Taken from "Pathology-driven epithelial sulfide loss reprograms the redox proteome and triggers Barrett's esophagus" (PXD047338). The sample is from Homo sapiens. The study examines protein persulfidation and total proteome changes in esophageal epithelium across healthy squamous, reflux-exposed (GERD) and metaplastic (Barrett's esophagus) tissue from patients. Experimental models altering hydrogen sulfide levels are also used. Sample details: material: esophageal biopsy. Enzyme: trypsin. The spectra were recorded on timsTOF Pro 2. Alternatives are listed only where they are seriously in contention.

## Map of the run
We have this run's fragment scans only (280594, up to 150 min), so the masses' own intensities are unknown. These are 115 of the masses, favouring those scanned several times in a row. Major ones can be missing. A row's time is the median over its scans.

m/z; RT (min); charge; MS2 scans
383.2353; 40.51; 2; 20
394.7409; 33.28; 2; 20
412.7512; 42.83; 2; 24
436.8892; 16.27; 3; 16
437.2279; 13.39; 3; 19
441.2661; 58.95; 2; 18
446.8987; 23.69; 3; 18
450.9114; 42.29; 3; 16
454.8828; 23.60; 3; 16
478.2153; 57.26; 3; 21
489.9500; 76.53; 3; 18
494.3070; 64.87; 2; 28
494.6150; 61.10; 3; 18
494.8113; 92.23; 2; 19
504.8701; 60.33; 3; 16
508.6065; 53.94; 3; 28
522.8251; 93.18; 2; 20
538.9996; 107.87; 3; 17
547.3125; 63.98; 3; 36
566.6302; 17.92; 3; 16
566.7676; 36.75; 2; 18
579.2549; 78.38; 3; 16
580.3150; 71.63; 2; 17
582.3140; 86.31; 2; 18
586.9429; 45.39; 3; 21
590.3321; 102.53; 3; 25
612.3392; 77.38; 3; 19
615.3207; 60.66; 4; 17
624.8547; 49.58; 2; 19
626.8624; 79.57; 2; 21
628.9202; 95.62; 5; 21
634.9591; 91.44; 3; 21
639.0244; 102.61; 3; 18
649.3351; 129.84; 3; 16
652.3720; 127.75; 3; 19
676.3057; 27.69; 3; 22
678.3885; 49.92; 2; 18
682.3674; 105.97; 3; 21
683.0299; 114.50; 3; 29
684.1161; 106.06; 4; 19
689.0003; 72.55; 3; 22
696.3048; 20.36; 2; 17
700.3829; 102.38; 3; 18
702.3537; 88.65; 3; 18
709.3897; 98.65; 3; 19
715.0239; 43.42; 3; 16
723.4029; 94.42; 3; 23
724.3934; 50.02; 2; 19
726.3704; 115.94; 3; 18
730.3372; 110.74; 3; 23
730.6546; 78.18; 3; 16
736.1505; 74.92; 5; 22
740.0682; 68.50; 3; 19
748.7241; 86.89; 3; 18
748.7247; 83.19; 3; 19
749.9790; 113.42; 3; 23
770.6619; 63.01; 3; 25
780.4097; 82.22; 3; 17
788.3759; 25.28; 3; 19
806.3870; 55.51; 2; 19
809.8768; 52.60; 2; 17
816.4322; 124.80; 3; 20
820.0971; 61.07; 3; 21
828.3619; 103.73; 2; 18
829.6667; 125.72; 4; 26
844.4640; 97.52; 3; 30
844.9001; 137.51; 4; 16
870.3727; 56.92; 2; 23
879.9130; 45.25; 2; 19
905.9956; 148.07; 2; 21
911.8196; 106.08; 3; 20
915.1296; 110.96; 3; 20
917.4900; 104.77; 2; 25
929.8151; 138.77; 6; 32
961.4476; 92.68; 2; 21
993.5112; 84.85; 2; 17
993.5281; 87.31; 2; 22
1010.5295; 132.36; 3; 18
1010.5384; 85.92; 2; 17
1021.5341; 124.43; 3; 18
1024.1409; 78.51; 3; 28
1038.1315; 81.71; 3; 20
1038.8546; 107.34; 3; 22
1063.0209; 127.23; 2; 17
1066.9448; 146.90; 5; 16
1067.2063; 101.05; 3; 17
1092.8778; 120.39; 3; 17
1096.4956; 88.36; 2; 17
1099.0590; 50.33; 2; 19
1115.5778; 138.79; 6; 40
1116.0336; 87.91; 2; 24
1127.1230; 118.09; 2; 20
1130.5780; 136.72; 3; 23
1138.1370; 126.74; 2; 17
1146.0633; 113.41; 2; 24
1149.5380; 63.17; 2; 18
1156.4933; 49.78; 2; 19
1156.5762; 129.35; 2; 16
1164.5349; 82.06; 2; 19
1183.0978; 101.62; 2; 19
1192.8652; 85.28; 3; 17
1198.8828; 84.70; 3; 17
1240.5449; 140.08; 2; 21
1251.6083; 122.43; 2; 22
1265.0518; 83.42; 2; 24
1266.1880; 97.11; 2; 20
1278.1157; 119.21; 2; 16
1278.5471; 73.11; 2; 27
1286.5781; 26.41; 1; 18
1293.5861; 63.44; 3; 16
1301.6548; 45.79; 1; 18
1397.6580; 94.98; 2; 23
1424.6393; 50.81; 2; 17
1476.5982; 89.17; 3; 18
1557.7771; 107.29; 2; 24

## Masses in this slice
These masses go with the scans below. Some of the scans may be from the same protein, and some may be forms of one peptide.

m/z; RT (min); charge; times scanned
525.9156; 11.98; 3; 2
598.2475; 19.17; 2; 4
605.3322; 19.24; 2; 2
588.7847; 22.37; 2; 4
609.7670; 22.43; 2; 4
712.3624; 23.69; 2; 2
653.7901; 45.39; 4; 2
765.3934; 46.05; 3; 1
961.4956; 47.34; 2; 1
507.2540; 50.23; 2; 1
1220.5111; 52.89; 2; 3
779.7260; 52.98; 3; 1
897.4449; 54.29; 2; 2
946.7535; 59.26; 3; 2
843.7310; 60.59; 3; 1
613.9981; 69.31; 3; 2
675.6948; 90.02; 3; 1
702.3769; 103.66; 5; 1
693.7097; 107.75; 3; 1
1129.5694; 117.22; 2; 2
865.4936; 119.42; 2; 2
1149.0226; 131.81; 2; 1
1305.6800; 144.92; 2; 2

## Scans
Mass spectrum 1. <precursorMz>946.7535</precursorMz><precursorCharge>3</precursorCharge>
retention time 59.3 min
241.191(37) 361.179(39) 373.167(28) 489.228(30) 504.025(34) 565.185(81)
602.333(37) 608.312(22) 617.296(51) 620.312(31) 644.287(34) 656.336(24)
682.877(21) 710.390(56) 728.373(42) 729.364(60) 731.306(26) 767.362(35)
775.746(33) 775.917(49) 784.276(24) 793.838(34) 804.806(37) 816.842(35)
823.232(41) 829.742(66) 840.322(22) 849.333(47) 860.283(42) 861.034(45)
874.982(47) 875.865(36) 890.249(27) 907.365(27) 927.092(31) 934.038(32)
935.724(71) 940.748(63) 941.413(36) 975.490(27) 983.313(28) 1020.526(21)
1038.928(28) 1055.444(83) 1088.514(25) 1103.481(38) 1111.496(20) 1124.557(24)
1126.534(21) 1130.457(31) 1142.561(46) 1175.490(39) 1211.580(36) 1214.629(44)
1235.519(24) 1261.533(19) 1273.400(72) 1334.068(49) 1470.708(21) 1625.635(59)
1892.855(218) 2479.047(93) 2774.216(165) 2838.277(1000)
Suggested sequence: ELRETVGDLEAMNEM(+31.99)NDELQENAR, very low or ELRETVGDLEAM(+31.99)NEMNDELQENAR, very low
The site of the modification is ambiguous.
From: Dynactin subunit 1 (DCTN1, Q14203), if the peptide is right
Annotated peaks, assuming the first:
241.191(37)[n/a] 361.179(39)[n/a] 373.167(28)[n/a] 489.228(30)[n/a] 504.025(34)[n/a] 565.185(81)[n/a]
602.333(37)[n/a] 608.312(22)[n/a] 617.296(51)[y5] 620.312(31)[n/a] 644.287(34)[n/a] 656.336(24)[n/a]
682.877(21)[n/a] 710.390(56)[b6-H2O] 728.373(42)[n/a] 729.364(60)[n/a] 731.306(26)[n/a] 767.362(35)[n/a]
775.746(33)[n/a] 775.917(49)[n/a] 784.276(24)[n/a] 793.838(34)[n/a] 804.806(37)[y13-NH3^2] 816.842(35)[n/a]
823.232(41)[n/a] 829.742(66)[n/a] 840.322(22)[y14-NH3^2] 849.333(47)[n/a] 860.283(42)[n/a] 861.034(45)[n/a]
874.982(47)[n/a] 875.865(36)[b15^2] 890.249(27)[n/a] 907.365(27)[n/a] 927.092(31)[n/a] 934.038(32)[n/a]
935.724(71)[n/a] 940.748(63)[parent-H2O^3] 941.413(36)[n/a] 975.490(27)[n/a] 983.313(28)[n/a] 1020.526(21)[n/a]
1038.928(28)[n/a] 1055.444(83)[n/a] 1088.514(25)[y9] 1103.481(38)[n/a] 1111.496(20)[b19^2] 1124.557(24)[b10-H2O]
1126.534(21)[n/a] 1130.457(31)[n/a] 1142.561(46)[b10] 1175.490(39)[b20^2] 1211.580(36)[n/a] 1214.629(44)[n/a]
1235.519(24)[n/a] 1261.533(19)[n/a] 1273.400(72)[n/a] 1334.068(49)[n/a] 1470.708(21)[n/a] 1625.635(59)[y13]
1892.855(218)[n/a] 2479.047(93)[b21] 2774.216(165)[n/a] 2838.277(1000)[n/a]

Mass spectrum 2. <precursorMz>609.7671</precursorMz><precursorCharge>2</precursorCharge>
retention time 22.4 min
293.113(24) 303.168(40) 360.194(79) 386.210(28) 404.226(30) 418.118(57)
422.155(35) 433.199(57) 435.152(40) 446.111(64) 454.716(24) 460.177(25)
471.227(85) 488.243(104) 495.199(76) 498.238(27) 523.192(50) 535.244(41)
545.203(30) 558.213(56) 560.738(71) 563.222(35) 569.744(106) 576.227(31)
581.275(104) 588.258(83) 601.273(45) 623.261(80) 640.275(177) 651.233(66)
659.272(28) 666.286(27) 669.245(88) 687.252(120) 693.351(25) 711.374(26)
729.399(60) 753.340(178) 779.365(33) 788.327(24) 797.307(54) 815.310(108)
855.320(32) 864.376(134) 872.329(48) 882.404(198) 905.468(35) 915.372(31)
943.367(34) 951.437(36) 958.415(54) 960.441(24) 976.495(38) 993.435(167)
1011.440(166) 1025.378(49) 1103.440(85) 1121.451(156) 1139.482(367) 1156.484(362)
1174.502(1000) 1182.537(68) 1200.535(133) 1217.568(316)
Suggested sequence: not identified

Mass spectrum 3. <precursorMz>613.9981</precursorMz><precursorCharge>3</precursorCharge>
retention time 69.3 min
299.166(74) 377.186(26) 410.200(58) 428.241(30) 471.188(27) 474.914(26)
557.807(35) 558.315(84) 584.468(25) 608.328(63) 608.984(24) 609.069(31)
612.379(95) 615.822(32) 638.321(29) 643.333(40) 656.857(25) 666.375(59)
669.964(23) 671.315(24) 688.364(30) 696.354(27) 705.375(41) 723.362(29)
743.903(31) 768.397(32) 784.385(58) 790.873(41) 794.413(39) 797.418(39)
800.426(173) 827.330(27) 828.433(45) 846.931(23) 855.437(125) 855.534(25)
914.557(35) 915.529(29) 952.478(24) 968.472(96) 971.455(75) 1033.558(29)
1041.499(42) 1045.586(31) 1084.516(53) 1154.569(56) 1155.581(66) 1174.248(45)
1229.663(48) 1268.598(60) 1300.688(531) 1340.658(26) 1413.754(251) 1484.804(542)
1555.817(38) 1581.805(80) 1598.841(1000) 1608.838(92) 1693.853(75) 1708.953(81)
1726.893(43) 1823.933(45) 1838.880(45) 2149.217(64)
Suggested sequence: LQNAIADAEQRGELALK, very high
From: Keratin, type II cytoskeletal 5 (KRT5, P13647) (or a close relative), a common contaminant
Annotated peaks:
299.166(74)[n/a] 377.186(26)[n/a] 410.200(58)[b4-NH3] 428.241(30)[n/a] 471.188(27)[n/a] 474.914(26)[n/a]
557.807(35)[y10^2] 558.315(84)[n/a] 584.468(25)[n/a] 608.328(63)[parent-NH3^3] 608.984(24)[n/a] 609.069(31)[n/a]
612.379(95)[y6-H2O] 615.822(32)[n/a] 638.321(29)[n/a] 643.333(40)[n/a] 656.857(25)[n/a] 666.375(59)[n/a]
669.964(23)[n/a] 671.315(24)[n/a] 688.364(30)[n/a] 696.354(27)[n/a] 705.375(41)[n/a] 723.362(29)[n/a]
743.903(31)[n/a] 768.397(32)[n/a] 784.385(58)[n/a] 790.873(41)[n/a] 794.413(39)[n/a] 797.418(39)[b8]
800.426(173)[n/a] 827.330(27)[n/a] 828.433(45)[n/a] 846.931(23)[n/a] 855.437(125)[y16-NH3^2] 855.534(25)[n/a]
914.557(35)[y8] 915.529(29)[n/a] 952.478(24)[n/a] 968.472(96)[n/a] 971.455(75)[n/a] 1033.558(29)[n/a]
1041.499(42)[n/a] 1045.586(31)[n/a] 1084.516(53)[n/a] 1154.569(56)[n/a] 1155.581(66)[n/a] 1174.248(45)[n/a]
1229.663(48)[y11] 1268.598(60)[n/a] 1300.688(531)[y12] 1340.658(26)[n/a] 1413.754(251)[y13] 1484.804(542)[y14]
1555.817(38)[n/a] 1581.805(80)[y15-NH3] 1598.841(1000)[y15] 1608.838(92)[n/a] 1693.853(75)[b16] 1708.953(81)[n/a]
1726.893(43)[y16] 1823.933(45)[n/a] 1838.880(45)[n/a] 2149.217(64)[n/a]

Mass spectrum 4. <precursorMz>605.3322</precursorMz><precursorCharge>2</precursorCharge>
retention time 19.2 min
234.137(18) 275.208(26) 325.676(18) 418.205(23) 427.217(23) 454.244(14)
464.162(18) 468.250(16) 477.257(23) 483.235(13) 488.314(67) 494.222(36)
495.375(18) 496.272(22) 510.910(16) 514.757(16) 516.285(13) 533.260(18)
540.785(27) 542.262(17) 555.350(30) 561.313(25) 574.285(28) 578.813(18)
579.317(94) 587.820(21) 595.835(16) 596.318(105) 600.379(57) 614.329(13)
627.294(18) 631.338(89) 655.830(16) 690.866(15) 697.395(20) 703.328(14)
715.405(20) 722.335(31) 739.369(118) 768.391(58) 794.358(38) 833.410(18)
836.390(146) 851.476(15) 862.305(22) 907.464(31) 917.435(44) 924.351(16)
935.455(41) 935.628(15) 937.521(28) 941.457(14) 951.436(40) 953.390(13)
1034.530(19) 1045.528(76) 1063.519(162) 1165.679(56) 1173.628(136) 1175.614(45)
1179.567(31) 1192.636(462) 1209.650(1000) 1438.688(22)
Suggested sequence: LRAEIDNVKK plus an aluminium ion in place of three protons (+23.958 Da), site not determined, very low
From: Keratin, type II cytoskeletal 5 (KRT5, P13647) (or a close relative), a common contaminant, if the peptide is right
Annotated peaks:
234.137(18)[n/a] 275.208(26)[y2] 325.676(18)[n/a] 418.205(23)[n/a] 427.217(23)[n/a] 454.244(14)[n/a]
464.162(18)[n/a] 468.250(16)[n/a] 477.257(23)[n/a] 483.235(13)[n/a] 488.314(67)[y4] 494.222(36)[n/a]
495.375(18)[n/a] 496.272(22)[n/a] 510.910(16)[n/a] 514.757(16)[n/a] 516.285(13)[n/a] 533.260(18)[n/a]
540.785(27)[n/a] 542.262(17)[n/a] 555.350(30)[n/a] 561.313(25)[n/a] 574.285(28)[n/a] 578.813(18)[n/a]
579.317(94)[n/a] 587.820(21)[n/a] 595.835(16)[n/a] 596.318(105)[parent-H2O^2] 600.379(57)[n/a] 614.329(13)[n/a]
627.294(18)[y5] 631.338(89)[n/a] 655.830(16)[n/a] 690.866(15)[n/a] 697.395(20)[n/a] 703.328(14)[n/a]
715.405(20)[n/a] 722.335(31)[b6] 739.369(118)[n/a] 768.391(58)[n/a] 794.358(38)[n/a] 833.410(18)[n/a]
836.390(146)[b7] 851.476(15)[n/a] 862.305(22)[n/a] 907.464(31)[n/a] 917.435(44)[b8-H2O] 924.351(16)[n/a]
935.455(41)[b8] 935.628(15)[n/a] 937.521(28)[n/a] 941.457(14)[n/a] 951.436(40)[n/a] 953.390(13)[n/a]
1034.530(19)[n/a] 1045.528(76)[b9-H2O] 1063.519(162)[n/a] 1165.679(56)[n/a] 1173.628(136)[n/a] 1175.614(45)[n/a]
1179.567(31)[n/a] 1192.636(462)[n/a] 1209.650(1000)[parent] 1438.688(22)[n/a]

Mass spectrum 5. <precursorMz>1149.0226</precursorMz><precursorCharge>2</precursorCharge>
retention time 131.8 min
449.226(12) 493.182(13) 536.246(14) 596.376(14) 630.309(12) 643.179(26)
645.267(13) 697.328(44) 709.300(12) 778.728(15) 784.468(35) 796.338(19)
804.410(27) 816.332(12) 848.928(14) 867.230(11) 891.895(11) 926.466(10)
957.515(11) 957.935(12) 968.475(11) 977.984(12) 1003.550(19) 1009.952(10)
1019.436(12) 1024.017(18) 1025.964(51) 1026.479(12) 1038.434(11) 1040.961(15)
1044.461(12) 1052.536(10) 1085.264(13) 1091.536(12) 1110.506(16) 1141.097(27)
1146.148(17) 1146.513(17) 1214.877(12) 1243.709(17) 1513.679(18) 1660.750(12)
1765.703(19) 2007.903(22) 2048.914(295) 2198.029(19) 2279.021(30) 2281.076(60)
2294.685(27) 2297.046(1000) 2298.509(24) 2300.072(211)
Suggested sequence: TFPGFFSP(+15.99)M(+15.99)LGEFVSETESR, very low
From: Fibrinogen alpha chain (FGA, P02671), if the peptide is right
Annotated peaks:
449.226(12)[n/a] 493.182(13)[n/a] 536.246(14)[n/a] 596.376(14)[n/a] 630.309(12)[n/a] 643.179(26)[n/a]
645.267(13)[n/a] 697.328(44)[b6] 709.300(12)[n/a] 778.728(15)[n/a] 784.468(35)[n/a] 796.338(19)[n/a]
804.410(27)[n/a] 816.332(12)[n/a] 848.928(14)[n/a] 867.230(11)[n/a] 891.895(11)[n/a] 926.466(10)[n/a]
957.515(11)[n/a] 957.935(12)[n/a] 968.475(11)[n/a] 977.984(12)[n/a] 1003.550(19)[n/a] 1009.952(10)[n/a]
1019.436(12)[n/a] 1024.017(18)[n/a] 1025.964(51)[n/a] 1026.479(12)[n/a] 1038.434(11)[n/a] 1040.961(15)[n/a]
1044.461(12)[b9] 1052.536(10)[n/a] 1085.264(13)[n/a] 1091.536(12)[n/a] 1110.506(16)[n/a] 1141.097(27)[n/a]
1146.148(17)[n/a] 1146.513(17)[n/a] 1214.877(12)[n/a] 1243.709(17)[n/a] 1513.679(18)[y13] 1660.750(12)[n/a]
1765.703(19)[n/a] 2007.903(22)[n/a] 2048.914(295)[y18] 2198.029(19)[n/a] 2279.021(30)[n/a] 2281.076(60)[n/a]
2294.685(27)[n/a] 2297.046(1000)[parent] 2298.509(24)[n/a] 2300.072(211)[n/a]

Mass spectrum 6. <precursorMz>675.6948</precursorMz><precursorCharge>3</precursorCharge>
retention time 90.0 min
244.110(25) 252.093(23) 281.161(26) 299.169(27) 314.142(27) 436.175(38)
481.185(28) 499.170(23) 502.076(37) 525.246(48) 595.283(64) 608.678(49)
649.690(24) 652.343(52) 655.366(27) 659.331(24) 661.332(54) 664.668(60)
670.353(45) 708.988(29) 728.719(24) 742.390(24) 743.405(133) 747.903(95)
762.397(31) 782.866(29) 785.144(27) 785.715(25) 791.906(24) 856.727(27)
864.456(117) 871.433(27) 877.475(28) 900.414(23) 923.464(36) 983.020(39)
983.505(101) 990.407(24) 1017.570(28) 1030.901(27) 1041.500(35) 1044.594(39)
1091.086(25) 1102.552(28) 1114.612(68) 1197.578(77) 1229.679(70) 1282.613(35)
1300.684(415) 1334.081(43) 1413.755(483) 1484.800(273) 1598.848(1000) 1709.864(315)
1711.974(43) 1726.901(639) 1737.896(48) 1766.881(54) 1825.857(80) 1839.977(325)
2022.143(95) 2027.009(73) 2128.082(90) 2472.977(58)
Compared with scan 3, the neutral mass is about 185.09 Da heavier. Shared peaks include that scan's y12, y13, y14, y15 and y16.
Suggested sequence: ANLQNAIADAEQRGELALK, high
From: Keratin, type II cytoskeletal 5 (KRT5, P13647) (or a close relative), a common contaminant
Annotated peaks:
244.110(25)[n/a] 252.093(23)[n/a] 281.161(26)[b3-H2O] 299.169(27)[b3] 314.142(27)[internal QNA] 436.175(38)[n/a]
481.185(28)[n/a] 499.170(23)[n/a] 502.076(37)[n/a] 525.246(48)[n/a] 595.283(64)[b6-NH3] 608.678(49)[n/a]
649.690(24)[n/a] 652.343(52)[n/a] 655.366(27)[n/a] 659.331(24)[n/a] 661.332(54)[n/a] 664.668(60)[n/a]
670.353(45)[n/a] 708.988(29)[n/a] 728.719(24)[n/a] 742.390(24)[n/a] 743.405(133)[n/a] 747.903(95)[n/a]
762.397(31)[n/a] 782.866(29)[b15-NH3^2] 785.144(27)[n/a] 785.715(25)[n/a] 791.906(24)[n/a] 856.727(27)[n/a]
864.456(117)[n/a] 871.433(27)[n/a] 877.475(28)[n/a] 900.414(23)[n/a] 923.464(36)[n/a] 983.020(39)[n/a]
983.505(101)[n/a] 990.407(24)[n/a] 1017.570(28)[n/a] 1030.901(27)[n/a] 1041.500(35)[n/a] 1044.594(39)[n/a]
1091.086(25)[n/a] 1102.552(28)[n/a] 1114.612(68)[y10] 1197.578(77)[n/a] 1229.679(70)[n/a] 1282.613(35)[n/a]
1300.684(415)[y12] 1334.081(43)[n/a] 1413.755(483)[y13] 1484.800(273)[y14] 1598.848(1000)[y15] 1709.864(315)[y16-NH3]
1711.974(43)[n/a] 1726.901(639)[y16] 1737.896(48)[n/a] 1766.881(54)[n/a] 1825.857(80)[n/a] 1839.977(325)[y17]
2022.143(95)[n/a] 2027.009(73)[n/a] 2128.082(90)[n/a] 2472.977(58)[n/a]

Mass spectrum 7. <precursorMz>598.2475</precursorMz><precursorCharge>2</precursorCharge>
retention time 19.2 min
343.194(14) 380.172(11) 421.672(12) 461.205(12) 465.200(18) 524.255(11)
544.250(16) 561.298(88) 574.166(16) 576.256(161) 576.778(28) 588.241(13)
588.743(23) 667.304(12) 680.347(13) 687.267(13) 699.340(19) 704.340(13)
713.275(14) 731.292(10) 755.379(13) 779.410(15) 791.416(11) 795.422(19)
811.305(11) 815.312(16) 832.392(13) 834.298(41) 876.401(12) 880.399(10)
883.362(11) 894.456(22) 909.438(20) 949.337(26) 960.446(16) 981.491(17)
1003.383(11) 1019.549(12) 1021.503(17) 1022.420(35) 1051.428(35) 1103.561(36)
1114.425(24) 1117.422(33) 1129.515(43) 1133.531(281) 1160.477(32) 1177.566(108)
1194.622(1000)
Suggested sequence: no peptide assigned

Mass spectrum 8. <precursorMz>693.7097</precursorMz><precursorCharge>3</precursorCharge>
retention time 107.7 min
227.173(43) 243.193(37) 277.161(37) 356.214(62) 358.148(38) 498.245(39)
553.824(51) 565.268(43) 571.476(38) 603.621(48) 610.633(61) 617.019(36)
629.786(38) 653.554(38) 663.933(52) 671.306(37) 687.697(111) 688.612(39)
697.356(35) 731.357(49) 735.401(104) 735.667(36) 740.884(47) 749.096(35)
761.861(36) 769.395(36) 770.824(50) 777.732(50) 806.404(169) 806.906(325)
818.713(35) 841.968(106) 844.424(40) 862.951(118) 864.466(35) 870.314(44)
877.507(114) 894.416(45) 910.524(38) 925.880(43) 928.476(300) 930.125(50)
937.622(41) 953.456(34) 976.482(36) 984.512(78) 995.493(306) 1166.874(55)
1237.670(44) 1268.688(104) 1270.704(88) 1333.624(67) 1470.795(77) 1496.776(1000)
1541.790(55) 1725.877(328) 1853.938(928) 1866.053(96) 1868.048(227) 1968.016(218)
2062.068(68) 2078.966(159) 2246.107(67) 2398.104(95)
Suggested sequence: LLQIDYYNLTKFYGTVK, high
From: Guanylyl cyclase C (GUCY2C, P25092)
Annotated peaks:
227.173(43)[b2] 243.193(37)[n/a] 277.161(37)[n/a] 356.214(62)[n/a] 358.148(38)[n/a] 498.245(39)[n/a]
553.824(51)[n/a] 565.268(43)[n/a] 571.476(38)[n/a] 603.621(48)[n/a] 610.633(61)[n/a] 617.019(36)[n/a]
629.786(38)[n/a] 653.554(38)[n/a] 663.933(52)[n/a] 671.306(37)[n/a] 687.697(111)[parent-H2O^3] 688.612(39)[n/a]
697.356(35)[y6-NH3] 731.357(49)[n/a] 735.401(104)[n/a] 735.667(36)[n/a] 740.884(47)[n/a] 749.096(35)[n/a]
761.861(36)[n/a] 769.395(36)[n/a] 770.824(50)[n/a] 777.732(50)[n/a] 806.404(169)[y13^2] 806.906(325)[y13^2+i]
818.713(35)[n/a] 841.968(106)[n/a] 844.424(40)[n/a] 862.951(118)[y14^2] 864.466(35)[n/a] 870.314(44)[n/a]
877.507(114)[n/a] 894.416(45)[n/a] 910.524(38)[n/a] 925.880(43)[n/a] 928.476(300)[n/a] 930.125(50)[n/a]
937.622(41)[n/a] 953.456(34)[n/a] 976.482(36)[n/a] 984.512(78)[n/a] 995.493(306)[n/a] 1166.874(55)[n/a]
1237.670(44)[b10] 1268.688(104)[n/a] 1270.704(88)[n/a] 1333.624(67)[n/a] 1470.795(77)[n/a] 1496.776(1000)[y12]
1541.790(55)[n/a] 1725.877(328)[n/a] 1853.938(928)[n/a] 1866.053(96)[n/a] 1868.048(227)[n/a] 1968.016(218)[n/a]
2062.068(68)[n/a] 2078.966(159)[n/a] 2246.107(67)[n/a] 2398.104(95)[n/a]

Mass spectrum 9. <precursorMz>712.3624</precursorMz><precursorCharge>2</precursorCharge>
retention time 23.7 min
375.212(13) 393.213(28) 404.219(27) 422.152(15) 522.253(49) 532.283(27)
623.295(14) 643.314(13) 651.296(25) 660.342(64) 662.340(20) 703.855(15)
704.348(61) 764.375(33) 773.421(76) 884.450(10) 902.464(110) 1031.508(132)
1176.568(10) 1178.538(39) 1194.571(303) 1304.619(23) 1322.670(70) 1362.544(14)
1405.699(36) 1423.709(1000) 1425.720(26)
Suggested sequence: TKYEELQQTAGR, very high
From: Keratin, type II cytoskeletal 5 (KRT5, P13647) (or a close relative), a common contaminant
Annotated peaks:
375.212(13)[n/a] 393.213(28)[b3] 404.219(27)[y4] 422.152(15)[internal YEE] 522.253(49)[b4] 532.283(27)[y5]
623.295(14)[n/a] 643.314(13)[y6-NH3] 651.296(25)[b5] 660.342(64)[y6] 662.340(20)[n/a] 703.855(15)[parent-NH3^2]
704.348(61)[n/a] 764.375(33)[b6] 773.421(76)[y7] 884.450(10)[y8-H2O] 902.464(110)[y8] 1031.508(132)[y9]
1176.568(10)[y10-H2O] 1178.538(39)[n/a] 1194.571(303)[y10] 1304.619(23)[n/a] 1322.670(70)[y11] 1362.544(14)[n/a]
1405.699(36)[n/a] 1423.709(1000)[parent] 1425.720(26)[n/a]

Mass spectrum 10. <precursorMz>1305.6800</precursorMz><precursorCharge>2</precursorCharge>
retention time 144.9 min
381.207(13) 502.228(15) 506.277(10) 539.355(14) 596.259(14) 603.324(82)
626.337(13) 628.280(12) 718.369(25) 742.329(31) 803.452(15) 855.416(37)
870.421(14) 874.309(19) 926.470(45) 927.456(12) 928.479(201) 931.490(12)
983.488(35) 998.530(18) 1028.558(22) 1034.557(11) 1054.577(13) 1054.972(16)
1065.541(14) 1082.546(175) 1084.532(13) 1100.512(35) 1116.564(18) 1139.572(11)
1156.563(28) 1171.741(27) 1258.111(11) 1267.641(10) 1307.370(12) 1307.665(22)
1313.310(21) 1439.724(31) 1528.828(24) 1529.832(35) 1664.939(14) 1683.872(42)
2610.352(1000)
Suggested sequence: GGGEELAQLAGVPFLGSVPLDPALM(+15.99)R, high
From: Cytosolic Fe-S cluster assembly factor NUBP2 (NUBP2, Q9Y5Y2)
Annotated peaks:
381.207(13)[n/a] 502.228(15)[n/a] 506.277(10)[y4] 539.355(14)[n/a] 596.259(14)[b7-H2O] 603.324(82)[y5]
626.337(13)[n/a] 628.280(12)[n/a] 718.369(25)[y6] 742.329(31)[b8] 803.452(15)[n/a] 855.416(37)[b9]
870.421(14)[n/a] 874.309(19)[n/a] 926.470(45)[b10] 927.456(12)[n/a] 928.479(201)[y8] 931.490(12)[n/a]
983.488(35)[b11] 998.530(18)[n/a] 1028.558(22)[n/a] 1034.557(11)[y20^2] 1054.577(13)[n/a] 1054.972(16)[n/a]
1065.541(14)[b12-NH3] 1082.546(175)[b12] 1084.532(13)[n/a] 1100.512(35)[n/a] 1116.564(18)[n/a] 1139.572(11)[n/a]
1156.563(28)[n/a] 1171.741(27)[n/a] 1258.111(11)[n/a] 1267.641(10)[n/a] 1307.370(12)[n/a] 1307.665(22)[n/a]
1313.310(21)[n/a] 1439.724(31)[n/a] 1528.828(24)[y14] 1529.832(35)[y14+i] 1664.939(14)[n/a] 1683.872(42)[n/a]
2610.352(1000)[parent]

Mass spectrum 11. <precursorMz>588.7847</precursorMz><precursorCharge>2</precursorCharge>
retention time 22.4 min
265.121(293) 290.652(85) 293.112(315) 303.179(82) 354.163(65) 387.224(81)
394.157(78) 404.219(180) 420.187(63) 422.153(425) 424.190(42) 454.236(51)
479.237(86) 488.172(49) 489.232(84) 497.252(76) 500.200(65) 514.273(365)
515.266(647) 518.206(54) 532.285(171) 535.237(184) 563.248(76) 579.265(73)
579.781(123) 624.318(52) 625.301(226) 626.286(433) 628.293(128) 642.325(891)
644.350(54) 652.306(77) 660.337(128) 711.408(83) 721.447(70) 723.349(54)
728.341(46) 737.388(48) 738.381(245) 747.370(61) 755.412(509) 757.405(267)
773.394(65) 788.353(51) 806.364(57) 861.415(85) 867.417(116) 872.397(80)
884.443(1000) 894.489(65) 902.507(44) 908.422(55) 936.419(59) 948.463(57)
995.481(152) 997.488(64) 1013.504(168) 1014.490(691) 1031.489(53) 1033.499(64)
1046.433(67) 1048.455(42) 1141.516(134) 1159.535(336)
Suggested sequence: none found

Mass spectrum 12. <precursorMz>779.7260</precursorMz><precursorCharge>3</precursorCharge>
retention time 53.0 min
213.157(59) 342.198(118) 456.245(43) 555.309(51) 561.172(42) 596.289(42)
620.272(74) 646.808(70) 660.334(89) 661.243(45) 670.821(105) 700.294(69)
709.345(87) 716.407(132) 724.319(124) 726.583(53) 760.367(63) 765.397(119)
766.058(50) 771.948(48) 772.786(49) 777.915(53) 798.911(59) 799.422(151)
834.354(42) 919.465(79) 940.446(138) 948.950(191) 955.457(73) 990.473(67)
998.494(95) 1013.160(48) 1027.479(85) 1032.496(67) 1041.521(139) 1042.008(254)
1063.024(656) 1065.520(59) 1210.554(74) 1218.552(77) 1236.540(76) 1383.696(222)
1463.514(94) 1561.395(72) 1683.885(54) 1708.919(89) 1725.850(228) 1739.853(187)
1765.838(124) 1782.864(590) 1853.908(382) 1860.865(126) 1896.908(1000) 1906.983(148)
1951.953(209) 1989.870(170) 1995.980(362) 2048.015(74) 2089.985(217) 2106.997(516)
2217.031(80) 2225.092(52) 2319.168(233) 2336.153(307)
Suggested sequence: LVEVNGENVEK(+43.01)ETHQQVVSR, very low
From: Na(+)/H(+) exchange regulatory cofactor NHE-RF1 (NHERF1, O14745), if the peptide is right
Annotated peaks:
213.157(59)[b2] 342.198(118)[b3] 456.245(43)[n/a] 555.309(51)[b5] 561.172(42)[n/a] 596.289(42)[n/a]
620.272(74)[n/a] 646.808(70)[n/a] 660.334(89)[n/a] 661.243(45)[n/a] 670.821(105)[n/a] 700.294(69)[n/a]
709.345(87)[n/a] 716.407(132)[y6] 724.319(124)[n/a] 726.583(53)[n/a] 760.367(63)[n/a] 765.397(119)[n/a]
766.058(50)[n/a] 771.948(48)[n/a] 772.786(49)[n/a] 777.915(53)[n/a] 798.911(59)[y13^2] 799.422(151)[n/a]
834.354(42)[n/a] 919.465(79)[n/a] 940.446(138)[y16-NH3^2] 948.950(191)[y16^2] 955.457(73)[n/a] 990.473(67)[n/a]
998.494(95)[y17^2] 1013.160(48)[n/a] 1027.479(85)[n/a] 1032.496(67)[n/a] 1041.521(139)[n/a] 1042.008(254)[n/a]
1063.024(656)[y18^2] 1065.520(59)[b10-H2O] 1210.554(74)[n/a] 1218.552(77)[n/a] 1236.540(76)[n/a] 1383.696(222)[b12]
1463.514(94)[n/a] 1561.395(72)[n/a] 1683.885(54)[n/a] 1708.919(89)[n/a] 1725.850(228)[y14] 1739.853(187)[n/a]
1765.838(124)[y15-NH3] 1782.864(590)[y15] 1853.908(382)[n/a] 1860.865(126)[b16-NH3] 1896.908(1000)[y16] 1906.983(148)[n/a]
1951.953(209)[n/a] 1989.870(170)[n/a] 1995.980(362)[y17] 2048.015(74)[n/a] 2089.985(217)[n/a] 2106.997(516)[y18-H2O]
2217.031(80)[n/a] 2225.092(52)[n/a] 2319.168(233)[n/a] 2336.153(307)[n/a]

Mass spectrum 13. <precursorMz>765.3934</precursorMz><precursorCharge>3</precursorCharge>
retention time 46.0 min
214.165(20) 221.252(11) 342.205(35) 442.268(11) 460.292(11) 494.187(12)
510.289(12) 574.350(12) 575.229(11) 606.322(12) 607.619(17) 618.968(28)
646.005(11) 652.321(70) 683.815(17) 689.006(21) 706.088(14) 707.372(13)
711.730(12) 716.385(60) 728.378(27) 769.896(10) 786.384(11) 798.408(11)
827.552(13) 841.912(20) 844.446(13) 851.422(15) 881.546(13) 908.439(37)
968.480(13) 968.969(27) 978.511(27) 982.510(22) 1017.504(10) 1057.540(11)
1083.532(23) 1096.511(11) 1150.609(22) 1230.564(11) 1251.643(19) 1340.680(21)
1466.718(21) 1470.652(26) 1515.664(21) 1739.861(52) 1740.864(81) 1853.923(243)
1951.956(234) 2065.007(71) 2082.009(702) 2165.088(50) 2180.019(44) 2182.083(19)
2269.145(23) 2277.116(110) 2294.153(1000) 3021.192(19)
Suggested sequence: LVEVNGENVEKETHQQVVSR, high
From: Na(+)/H(+) exchange regulatory cofactor NHE-RF1 (NHERF1, O14745)
Annotated peaks:
214.165(20)[n/a] 221.252(11)[n/a] 342.205(35)[b3] 442.268(11)[n/a] 460.292(11)[y4] 494.187(12)[n/a]
510.289(12)[n/a] 574.350(12)[n/a] 575.229(11)[n/a] 606.322(12)[b11^2] 607.619(17)[n/a] 618.968(28)[n/a]
646.005(11)[n/a] 652.321(70)[n/a] 683.815(17)[n/a] 689.006(21)[n/a] 706.088(14)[n/a] 707.372(13)[n/a]
711.730(12)[n/a] 716.385(60)[n/a] 728.378(27)[n/a] 769.896(10)[n/a] 786.384(11)[n/a] 798.408(11)[n/a]
827.552(13)[n/a] 841.912(20)[n/a] 844.446(13)[n/a] 851.422(15)[n/a] 881.546(13)[n/a] 908.439(37)[n/a]
968.480(13)[y17-NH3^2] 968.969(27)[n/a] 978.511(27)[n/a] 982.510(22)[n/a] 1017.504(10)[n/a] 1057.540(11)[n/a]
1083.532(23)[b10] 1096.511(11)[n/a] 1150.609(22)[n/a] 1230.564(11)[n/a] 1251.643(19)[n/a] 1340.680(21)[b12]
1466.718(21)[n/a] 1470.652(26)[n/a] 1515.664(21)[n/a] 1739.861(52)[y15] 1740.864(81)[y15+i] 1853.923(243)[y16]
1951.956(234)[n/a] 2065.007(71)[y18-NH3] 2082.009(702)[y18] 2165.088(50)[n/a] 2180.019(44)[n/a] 2182.083(19)[n/a]
2269.145(23)[n/a] 2277.116(110)[n/a] 2294.153(1000)[n/a] 3021.192(19)[n/a]

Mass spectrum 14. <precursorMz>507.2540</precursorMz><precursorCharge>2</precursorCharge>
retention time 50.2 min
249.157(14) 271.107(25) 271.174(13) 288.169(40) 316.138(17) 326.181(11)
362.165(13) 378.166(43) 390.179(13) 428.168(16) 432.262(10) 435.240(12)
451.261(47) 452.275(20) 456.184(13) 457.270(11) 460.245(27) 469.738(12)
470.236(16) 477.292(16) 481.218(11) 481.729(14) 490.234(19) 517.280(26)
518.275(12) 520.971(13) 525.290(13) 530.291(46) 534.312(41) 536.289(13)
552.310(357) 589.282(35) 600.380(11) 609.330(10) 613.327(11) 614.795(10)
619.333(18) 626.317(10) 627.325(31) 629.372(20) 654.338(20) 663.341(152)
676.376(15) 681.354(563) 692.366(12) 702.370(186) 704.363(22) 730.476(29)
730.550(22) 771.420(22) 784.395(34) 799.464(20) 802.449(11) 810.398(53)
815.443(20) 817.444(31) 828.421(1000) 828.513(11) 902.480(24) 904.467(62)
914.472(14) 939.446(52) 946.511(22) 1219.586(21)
Suggested sequence: GQFETYLR, very high
From: Acid ceramidase (ASAH1, Q13510)
Annotated peaks:
249.157(14)[n/a] 271.107(25)[n/a] 271.174(13)[y2-NH3] 288.169(40)[n/a] 316.138(17)[n/a] 326.181(11)[n/a]
362.165(13)[n/a] 378.166(43)[internal FET] 390.179(13)[n/a] 428.168(16)[n/a] 432.262(10)[n/a] 435.240(12)[n/a]
451.261(47)[y3] 452.275(20)[n/a] 456.184(13)[n/a] 457.270(11)[n/a] 460.245(27)[n/a] 469.738(12)[y7-H2O^2]
470.236(16)[y7-NH3^2] 477.292(16)[n/a] 481.218(11)[n/a] 481.729(14)[n/a] 490.234(19)[n/a] 517.280(26)[n/a]
518.275(12)[n/a] 520.971(13)[n/a] 525.290(13)[n/a] 530.291(46)[n/a] 534.312(41)[y4-H2O] 536.289(13)[n/a]
552.310(357)[y4] 589.282(35)[n/a] 600.380(11)[n/a] 609.330(10)[n/a] 613.327(11)[n/a] 614.795(10)[n/a]
619.333(18)[n/a] 626.317(10)[n/a] 627.325(31)[n/a] 629.372(20)[n/a] 654.338(20)[n/a] 663.341(152)[y5-H2O]
676.376(15)[n/a] 681.354(563)[y5] 692.366(12)[n/a] 702.370(186)[n/a] 704.363(22)[n/a] 730.476(29)[n/a]
730.550(22)[n/a] 771.420(22)[n/a] 784.395(34)[n/a] 799.464(20)[n/a] 802.449(11)[n/a] 810.398(53)[n/a]
815.443(20)[n/a] 817.444(31)[n/a] 828.421(1000)[y6] 828.513(11)[n/a] 902.480(24)[n/a] 904.467(62)[n/a]
914.472(14)[n/a] 939.446(52)[y7-NH3] 946.511(22)[n/a] 1219.586(21)[n/a]

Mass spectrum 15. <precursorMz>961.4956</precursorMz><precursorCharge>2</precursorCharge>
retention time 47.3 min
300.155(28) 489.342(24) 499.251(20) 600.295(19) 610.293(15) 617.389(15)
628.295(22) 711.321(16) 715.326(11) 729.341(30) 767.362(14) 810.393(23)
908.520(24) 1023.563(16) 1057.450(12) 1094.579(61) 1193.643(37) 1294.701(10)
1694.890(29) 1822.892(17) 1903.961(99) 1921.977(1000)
Suggested sequence: VEAAQETVADYQQTIKK, very high
From: Dynactin subunit 1 (DCTN1, Q14203)
Annotated peaks:
300.155(28)[b3] 489.342(24)[y4] 499.251(20)[b5] 600.295(19)[a6] 610.293(15)[b6-H2O] 617.389(15)[y5]
628.295(22)[b6] 711.321(16)[b7-H2O] 715.326(11)[n/a] 729.341(30)[b7] 767.362(14)[n/a] 810.393(23)[b8-H2O]
908.520(24)[y7] 1023.563(16)[y8] 1057.450(12)[n/a] 1094.579(61)[y9] 1193.643(37)[y10] 1294.701(10)[y11]
1694.890(29)[n/a] 1822.892(17)[y16] 1903.961(99)[n/a] 1921.977(1000)[parent]

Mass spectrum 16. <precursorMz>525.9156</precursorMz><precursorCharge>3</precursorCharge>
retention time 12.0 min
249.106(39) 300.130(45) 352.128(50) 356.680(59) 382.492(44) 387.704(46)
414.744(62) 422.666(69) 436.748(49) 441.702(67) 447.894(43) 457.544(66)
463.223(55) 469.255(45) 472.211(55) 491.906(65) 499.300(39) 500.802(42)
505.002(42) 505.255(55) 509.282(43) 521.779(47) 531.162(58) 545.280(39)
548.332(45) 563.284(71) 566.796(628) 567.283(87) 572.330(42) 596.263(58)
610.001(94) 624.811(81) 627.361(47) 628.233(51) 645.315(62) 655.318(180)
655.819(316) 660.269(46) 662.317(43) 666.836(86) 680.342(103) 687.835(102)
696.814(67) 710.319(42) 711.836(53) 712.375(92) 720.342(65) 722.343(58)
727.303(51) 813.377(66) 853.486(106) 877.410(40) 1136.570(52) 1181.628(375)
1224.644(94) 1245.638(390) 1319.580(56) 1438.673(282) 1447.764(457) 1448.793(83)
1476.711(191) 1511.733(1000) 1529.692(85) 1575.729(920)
Suggested sequence: HEISEM(+15.99)NRM(+15.99)IQR, high
From: Keratin, type II cytoskeletal 5 (KRT5, P13647) (or a close relative), a common contaminant
Annotated peaks:
249.106(39)[n/a] 300.130(45)[n/a] 352.128(50)[n/a] 356.680(59)[n/a] 382.492(44)[n/a] 387.704(46)[n/a]
414.744(62)[n/a] 422.666(69)[n/a] 436.748(49)[n/a] 441.702(67)[n/a] 447.894(43)[n/a] 457.544(66)[n/a]
463.223(55)[n/a] 469.255(45)[n/a] 472.211(55)[n/a] 491.906(65)[n/a] 499.300(39)[y4-CH4SO] 500.802(42)[n/a]
505.002(42)[n/a] 505.255(55)[n/a] 509.282(43)[n/a] 521.779(47)[n/a] 531.162(58)[n/a] 545.280(39)[n/a]
548.332(45)[n/a] 563.284(71)[n/a] 566.796(628)[n/a] 567.283(87)[n/a] 572.330(42)[n/a] 596.263(58)[b5]
610.001(94)[n/a] 624.811(81)[n/a] 627.361(47)[n/a] 628.233(51)[n/a] 645.315(62)[n/a] 655.318(180)[y10^2]
655.819(316)[n/a] 660.269(46)[n/a] 662.317(43)[n/a] 666.836(86)[n/a] 680.342(103)[n/a] 687.835(102)[n/a]
696.814(67)[n/a] 710.319(42)[n/a] 711.836(53)[n/a] 712.375(92)[n/a] 720.342(65)[n/a] 722.343(58)[n/a]
727.303(51)[n/a] 813.377(66)[n/a] 853.486(106)[n/a] 877.410(40)[n/a] 1136.570(52)[n/a] 1181.628(375)[n/a]
1224.644(94)[n/a] 1245.638(390)[y10-CH4SO] 1319.580(56)[n/a] 1438.673(282)[y11] 1447.764(457)[n/a] 1448.793(83)[n/a]
1476.711(191)[n/a] 1511.733(1000)[n/a] 1529.692(85)[n/a] 1575.729(920)[parent]

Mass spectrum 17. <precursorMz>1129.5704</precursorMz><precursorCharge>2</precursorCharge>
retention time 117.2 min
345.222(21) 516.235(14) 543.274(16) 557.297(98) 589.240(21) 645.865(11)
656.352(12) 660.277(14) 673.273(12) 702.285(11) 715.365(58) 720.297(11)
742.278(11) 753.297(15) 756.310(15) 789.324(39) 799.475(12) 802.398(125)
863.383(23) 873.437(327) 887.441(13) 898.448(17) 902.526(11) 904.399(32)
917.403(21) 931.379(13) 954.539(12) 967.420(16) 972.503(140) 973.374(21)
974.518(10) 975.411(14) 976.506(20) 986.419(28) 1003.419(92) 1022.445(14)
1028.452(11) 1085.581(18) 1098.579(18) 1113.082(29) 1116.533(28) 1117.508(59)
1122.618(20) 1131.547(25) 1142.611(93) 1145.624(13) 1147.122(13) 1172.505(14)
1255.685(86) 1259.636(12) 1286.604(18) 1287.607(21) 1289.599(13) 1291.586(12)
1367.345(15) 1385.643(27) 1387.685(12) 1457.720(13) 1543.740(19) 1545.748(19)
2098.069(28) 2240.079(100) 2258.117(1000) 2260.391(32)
Suggested sequence: GSLDDTEADVLGLVASGTPDVAR, high
From: Glutathione hydrolase 6 (GGT6, Q6P531)
Annotated peaks:
345.222(21)[y3] 516.235(14)[n/a] 543.274(16)[n/a] 557.297(98)[y5] 589.240(21)[b6] 645.865(11)[n/a]
656.352(12)[n/a] 660.277(14)[n/a] 673.273(12)[n/a] 702.285(11)[n/a] 715.365(58)[y7] 720.297(11)[n/a]
742.278(11)[n/a] 753.297(15)[n/a] 756.310(15)[n/a] 789.324(39)[b8] 799.475(12)[n/a] 802.398(125)[y8]
863.383(23)[n/a] 873.437(327)[y9] 887.441(13)[n/a] 898.448(17)[n/a] 902.526(11)[n/a] 904.399(32)[n/a]
917.403(21)[n/a] 931.379(13)[n/a] 954.539(12)[n/a] 967.420(16)[n/a] 972.503(140)[y10] 973.374(21)[n/a]
974.518(10)[n/a] 975.411(14)[n/a] 976.506(20)[n/a] 986.419(28)[n/a] 1003.419(92)[b10] 1022.445(14)[n/a]
1028.452(11)[n/a] 1085.581(18)[y11] 1098.579(18)[n/a] 1113.082(29)[n/a] 1116.533(28)[n/a] 1117.508(59)[n/a]
1122.618(20)[n/a] 1131.547(25)[n/a] 1142.611(93)[y12] 1145.624(13)[n/a] 1147.122(13)[n/a] 1172.505(14)[n/a]
1255.685(86)[y13] 1259.636(12)[n/a] 1286.604(18)[b13] 1287.607(21)[b13+i] 1289.599(13)[n/a] 1291.586(12)[n/a]
1367.345(15)[n/a] 1385.643(27)[b14] 1387.685(12)[n/a] 1457.720(13)[n/a] 1543.740(19)[b16] 1545.748(19)[n/a]
2098.069(28)[n/a] 2240.079(100)[n/a] 2258.117(1000)[n/a] 2260.391(32)[n/a]

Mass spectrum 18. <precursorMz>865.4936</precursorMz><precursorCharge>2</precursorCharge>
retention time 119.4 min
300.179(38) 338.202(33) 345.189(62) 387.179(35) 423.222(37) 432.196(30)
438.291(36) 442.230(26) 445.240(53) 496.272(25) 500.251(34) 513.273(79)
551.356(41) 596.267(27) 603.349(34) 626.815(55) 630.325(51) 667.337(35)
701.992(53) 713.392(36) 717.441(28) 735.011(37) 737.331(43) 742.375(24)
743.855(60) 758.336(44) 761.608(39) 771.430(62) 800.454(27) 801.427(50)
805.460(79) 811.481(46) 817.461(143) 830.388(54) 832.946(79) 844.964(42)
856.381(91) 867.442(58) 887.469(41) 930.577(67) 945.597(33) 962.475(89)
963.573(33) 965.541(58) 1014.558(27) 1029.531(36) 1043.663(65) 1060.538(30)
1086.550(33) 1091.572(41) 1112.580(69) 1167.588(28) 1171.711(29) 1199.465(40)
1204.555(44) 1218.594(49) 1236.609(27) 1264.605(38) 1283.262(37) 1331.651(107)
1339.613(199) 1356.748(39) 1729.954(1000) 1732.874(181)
Suggested sequence: SPLFNQILTLQQSIK, high
From: InaD-like protein (PATJ, Q8NI35)
Annotated peaks:
300.179(38)[n/a] 338.202(33)[n/a] 345.189(62)[n/a] 387.179(35)[n/a] 423.222(37)[n/a] 432.196(30)[n/a]
438.291(36)[n/a] 442.230(26)[n/a] 445.240(53)[b4] 496.272(25)[n/a] 500.251(34)[n/a] 513.273(79)[n/a]
551.356(41)[n/a] 596.267(27)[n/a] 603.349(34)[y5] 626.815(55)[n/a] 630.325(51)[n/a] 667.337(35)[n/a]
701.992(53)[n/a] 713.392(36)[n/a] 717.441(28)[n/a] 735.011(37)[n/a] 737.331(43)[n/a] 742.375(24)[n/a]
743.855(60)[n/a] 758.336(44)[n/a] 761.608(39)[n/a] 771.430(62)[n/a] 800.454(27)[y7-NH3] 801.427(50)[n/a]
805.460(79)[n/a] 811.481(46)[n/a] 817.461(143)[n/a] 830.388(54)[n/a] 832.946(79)[n/a] 844.964(42)[n/a]
856.381(91)[n/a] 867.442(58)[n/a] 887.469(41)[n/a] 930.577(67)[y8] 945.597(33)[n/a] 962.475(89)[n/a]
963.573(33)[n/a] 965.541(58)[n/a] 1014.558(27)[b9] 1029.531(36)[n/a] 1043.663(65)[y9] 1060.538(30)[n/a]
1086.550(33)[n/a] 1091.572(41)[n/a] 1112.580(69)[n/a] 1167.588(28)[n/a] 1171.711(29)[y10] 1199.465(40)[n/a]
1204.555(44)[n/a] 1218.594(49)[n/a] 1236.609(27)[n/a] 1264.605(38)[n/a] 1283.262(37)[n/a] 1331.651(107)[n/a]
1339.613(199)[n/a] 1356.748(39)[n/a] 1729.954(1000)[n/a] 1732.874(181)[n/a]

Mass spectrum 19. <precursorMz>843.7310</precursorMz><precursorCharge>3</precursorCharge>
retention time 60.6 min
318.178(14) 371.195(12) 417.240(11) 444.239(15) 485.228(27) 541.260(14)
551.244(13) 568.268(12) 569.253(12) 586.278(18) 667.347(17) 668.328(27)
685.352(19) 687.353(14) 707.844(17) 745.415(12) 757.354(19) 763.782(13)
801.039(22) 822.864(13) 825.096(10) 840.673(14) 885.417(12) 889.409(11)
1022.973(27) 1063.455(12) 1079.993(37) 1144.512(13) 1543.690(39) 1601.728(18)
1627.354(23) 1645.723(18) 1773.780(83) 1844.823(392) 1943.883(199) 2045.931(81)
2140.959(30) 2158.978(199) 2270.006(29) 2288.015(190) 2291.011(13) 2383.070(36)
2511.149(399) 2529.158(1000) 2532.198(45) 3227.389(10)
Suggested sequence: unassigned

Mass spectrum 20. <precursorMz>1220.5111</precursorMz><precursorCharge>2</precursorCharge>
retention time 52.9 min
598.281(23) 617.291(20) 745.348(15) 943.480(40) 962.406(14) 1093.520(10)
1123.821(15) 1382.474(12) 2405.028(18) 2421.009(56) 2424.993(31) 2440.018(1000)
Suggested sequence: ETVGDLEAM(+15.99)NEM(+15.99)NDELQENAR, low
From: Dynactin subunit 1 (DCTN1, Q14203), if the peptide is right
Annotated peaks:
598.281(23)[n/a] 617.291(20)[y5] 745.348(15)[n/a] 943.480(40)[n/a] 962.406(14)[b9] 1093.520(10)[n/a]
1123.821(15)[n/a] 1382.474(12)[n/a] 2405.028(18)[n/a] 2421.009(56)[n/a] 2424.993(31)[n/a] 2440.018(1000)[parent]

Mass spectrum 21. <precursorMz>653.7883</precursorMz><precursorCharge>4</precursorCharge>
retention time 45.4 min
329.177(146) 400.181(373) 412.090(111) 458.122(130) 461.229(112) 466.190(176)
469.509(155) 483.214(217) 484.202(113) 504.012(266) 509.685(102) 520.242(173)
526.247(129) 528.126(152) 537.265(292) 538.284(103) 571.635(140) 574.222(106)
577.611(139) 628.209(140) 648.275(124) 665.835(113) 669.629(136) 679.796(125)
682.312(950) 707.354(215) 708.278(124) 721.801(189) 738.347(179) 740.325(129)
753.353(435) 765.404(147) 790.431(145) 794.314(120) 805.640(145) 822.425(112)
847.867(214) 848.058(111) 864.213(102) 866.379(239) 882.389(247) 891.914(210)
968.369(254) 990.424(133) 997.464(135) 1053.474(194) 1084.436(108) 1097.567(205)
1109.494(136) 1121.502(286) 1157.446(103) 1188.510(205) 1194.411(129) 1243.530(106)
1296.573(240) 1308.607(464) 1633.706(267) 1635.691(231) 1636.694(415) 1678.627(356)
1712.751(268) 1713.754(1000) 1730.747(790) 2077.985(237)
Suggested sequence: no confident match

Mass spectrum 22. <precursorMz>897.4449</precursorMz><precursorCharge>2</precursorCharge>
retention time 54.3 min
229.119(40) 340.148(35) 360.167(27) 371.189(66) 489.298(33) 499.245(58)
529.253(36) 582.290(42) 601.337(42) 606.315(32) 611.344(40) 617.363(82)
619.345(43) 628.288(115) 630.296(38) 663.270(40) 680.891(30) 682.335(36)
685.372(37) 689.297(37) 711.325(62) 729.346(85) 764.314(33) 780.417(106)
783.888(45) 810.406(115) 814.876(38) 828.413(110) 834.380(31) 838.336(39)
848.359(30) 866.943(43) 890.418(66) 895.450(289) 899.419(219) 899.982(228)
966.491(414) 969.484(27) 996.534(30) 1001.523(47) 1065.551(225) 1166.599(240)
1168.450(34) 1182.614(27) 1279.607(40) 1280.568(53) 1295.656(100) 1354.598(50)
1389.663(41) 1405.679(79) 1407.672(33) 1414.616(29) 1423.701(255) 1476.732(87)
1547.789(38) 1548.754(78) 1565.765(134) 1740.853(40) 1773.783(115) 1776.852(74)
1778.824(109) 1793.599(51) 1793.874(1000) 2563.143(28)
Against scan 15, this peptide measures about 128.10 Da lighter. Recurring here: scan 15's b5, b6 and b7. Shifted by that mass: scan 15's y5 to 489.298 (y4 here), y7 to 780.417 (y6 here), y8 to 895.450 (y7 here), y9 to 966.491 (y8 here), y10 to 1065.551 (y9 here).
Suggested sequence: VEAAQETVADYQQTIK, very high
From: Dynactin subunit 1 (DCTN1, Q14203)
Annotated peaks:
229.119(40)[b2] 340.148(35)[n/a] 360.167(27)[n/a] 371.189(66)[b4] 489.298(33)[y4] 499.245(58)[b5]
529.253(36)[n/a] 582.290(42)[n/a] 601.337(42)[n/a] 606.315(32)[n/a] 611.344(40)[n/a] 617.363(82)[y5]
619.345(43)[n/a] 628.288(115)[b6] 630.296(38)[n/a] 663.270(40)[n/a] 680.891(30)[n/a] 682.335(36)[n/a]
685.372(37)[n/a] 689.297(37)[n/a] 711.325(62)[b7-H2O] 729.346(85)[b7] 764.314(33)[n/a] 780.417(106)[y6]
783.888(45)[n/a] 810.406(115)[b8-H2O] 814.876(38)[n/a] 828.413(110)[b8] 834.380(31)[n/a] 838.336(39)[n/a]
848.359(30)[n/a] 866.943(43)[n/a] 890.418(66)[n/a] 895.450(289)[y7] 899.419(219)[n/a] 899.982(228)[n/a]
966.491(414)[y8] 969.484(27)[n/a] 996.534(30)[n/a] 1001.523(47)[n/a] 1065.551(225)[y9] 1166.599(240)[y10]
1168.450(34)[n/a] 1182.614(27)[n/a] 1279.607(40)[n/a] 1280.568(53)[n/a] 1295.656(100)[y11] 1354.598(50)[n/a]
1389.663(41)[n/a] 1405.679(79)[y12-H2O] 1407.672(33)[n/a] 1414.616(29)[n/a] 1423.701(255)[y12] 1476.732(87)[y13-H2O]
1547.789(38)[y14-H2O] 1548.754(78)[y14-NH3] 1565.765(134)[y14] 1740.853(40)[n/a] 1773.783(115)[n/a] 1776.852(74)[n/a]
1778.824(109)[n/a] 1793.599(51)[n/a] 1793.874(1000)[parent] 2563.143(28)[n/a]

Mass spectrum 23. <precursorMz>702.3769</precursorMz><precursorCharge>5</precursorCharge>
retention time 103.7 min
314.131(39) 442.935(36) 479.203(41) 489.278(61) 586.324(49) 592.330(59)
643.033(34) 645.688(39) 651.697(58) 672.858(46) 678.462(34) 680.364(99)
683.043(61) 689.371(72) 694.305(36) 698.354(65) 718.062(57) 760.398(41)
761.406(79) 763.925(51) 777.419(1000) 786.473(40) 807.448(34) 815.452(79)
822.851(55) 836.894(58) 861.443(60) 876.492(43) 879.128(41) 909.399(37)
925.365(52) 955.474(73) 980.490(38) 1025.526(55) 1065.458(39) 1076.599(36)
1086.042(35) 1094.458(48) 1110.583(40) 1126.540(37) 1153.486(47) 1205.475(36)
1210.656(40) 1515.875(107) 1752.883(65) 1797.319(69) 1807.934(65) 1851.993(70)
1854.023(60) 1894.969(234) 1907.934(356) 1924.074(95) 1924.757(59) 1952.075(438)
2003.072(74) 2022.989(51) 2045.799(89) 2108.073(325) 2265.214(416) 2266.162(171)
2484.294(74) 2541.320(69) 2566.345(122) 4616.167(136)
Suggested sequence: LKDEVLKETVSQRPGATVPTDFATFPSSAFLR, high
From: Dynactin subunit 1 (DCTN1, Q14203)
Annotated peaks:
314.131(39)[internal PTD] 442.935(36)[n/a] 479.203(41)[n/a] 489.278(61)[y4-NH3] 586.324(49)[n/a] 592.330(59)[n/a]
643.033(34)[n/a] 645.688(39)[n/a] 651.697(58)[n/a] 672.858(46)[n/a] 678.462(34)[n/a] 680.364(99)[y6]
683.043(61)[n/a] 689.371(72)[n/a] 694.305(36)[n/a] 698.354(65)[n/a] 718.062(57)[n/a] 760.398(41)[y7-NH3]
761.406(79)[n/a] 763.925(51)[b13^2] 777.419(1000)[y7] 786.473(40)[n/a] 807.448(34)[n/a] 815.452(79)[n/a]
822.851(55)[n/a] 836.894(58)[n/a] 861.443(60)[n/a] 876.492(43)[b16^2] 879.128(41)[n/a] 909.399(37)[n/a]
925.365(52)[n/a] 955.474(73)[n/a] 980.490(38)[n/a] 1025.526(55)[y9] 1065.458(39)[n/a] 1076.599(36)[n/a]
1086.042(35)[n/a] 1094.458(48)[n/a] 1110.583(40)[n/a] 1126.540(37)[n/a] 1153.486(47)[n/a] 1205.475(36)[n/a]
1210.656(40)[n/a] 1515.875(107)[n/a] 1752.883(65)[n/a] 1797.319(69)[n/a] 1807.934(65)[n/a] 1851.993(70)[n/a]
1854.023(60)[n/a] 1894.969(234)[n/a] 1907.934(356)[n/a] 1924.074(95)[a18] 1924.757(59)[n/a] 1952.075(438)[b18]
2003.072(74)[n/a] 2022.989(51)[n/a] 2045.799(89)[n/a] 2108.073(325)[n/a] 2265.214(416)[b21] 2266.162(171)[y21]
2484.294(74)[n/a] 2541.320(69)[n/a] 2566.345(122)[b24-H2O] 4616.167(136)[n/a]

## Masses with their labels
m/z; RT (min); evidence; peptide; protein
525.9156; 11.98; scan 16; HEISEM(+15.99)NRM(+15.99)IQR; KRT5 (or a close relative), a contaminant
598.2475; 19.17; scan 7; unlabelled; -
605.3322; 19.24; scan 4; LRAEIDNVKK and an aluminium ion in place of three protons (+23.958 Da), position not fixed by the fragments (only a guess); KRT5 (or a close relative), a contaminant, if the peptide is right
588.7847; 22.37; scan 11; unlabelled; -
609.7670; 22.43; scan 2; unlabelled; -
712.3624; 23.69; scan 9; TKYEELQQTAGR; KRT5 (or a close relative), a contaminant
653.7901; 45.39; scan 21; unlabelled; -
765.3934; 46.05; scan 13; LVEVNGENVEKETHQQVVSR; NHERF1
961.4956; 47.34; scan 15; VEAAQETVADYQQTIKK; DCTN1
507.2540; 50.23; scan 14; GQFETYLR; ASAH1
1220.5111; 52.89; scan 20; ETVGDLEAM(+15.99)NEM(+15.99)NDELQENAR (uncertain); DCTN1, if the peptide is right
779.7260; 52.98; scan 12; LVEVNGENVEK(+43.01)ETHQQVVSR (only a guess); NHERF1, if the peptide is right
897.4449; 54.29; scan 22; VEAAQETVADYQQTIK; DCTN1
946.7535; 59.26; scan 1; ELRETVGDLEAMNEM(+31.99)NDELQENAR (only a guess); DCTN1, if the peptide is right
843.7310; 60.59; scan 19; unlabelled; -
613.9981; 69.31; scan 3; LQNAIADAEQRGELALK; KRT5 (or a close relative), a contaminant
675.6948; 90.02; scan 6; ANLQNAIADAEQRGELALK; KRT5 (or a close relative), a contaminant
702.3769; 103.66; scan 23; LKDEVLKETVSQRPGATVPTDFATFPSSAFLR; DCTN1
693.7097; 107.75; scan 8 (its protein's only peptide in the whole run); LLQIDYYNLTKFYGTVK; GUCY2C (rests on one peptide)
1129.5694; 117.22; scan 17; GSLDDTEADVLGLVASGTPDVAR; GGT6
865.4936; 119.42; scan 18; SPLFNQILTLQQSIK; PATJ
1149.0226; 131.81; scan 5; TFPGFFSP(+15.99)M(+15.99)LGEFVSETESR (only a guess); FGA, if the peptide is right
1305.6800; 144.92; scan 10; GGGEELAQLAGVPFLGSVPLDPALM(+15.99)R; NUBP2

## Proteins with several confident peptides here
- Scans 3, 6, 9 and 16: 4 peptides of Keratin, type II cytoskeletal 5 (KRT5, P13647), a common contaminant. These scans cover residues 363-374, 384-395 and 408-426 of its 590 residues. Scan 4 may belong here too.
- Scans 15, 22 and 23: 3 peptides of Dynactin subunit 1 (DCTN1, Q14203). These scans cover residues 503-519 and 1202-1233 of its 1278 residues. Scans 1 and 20 may belong here too.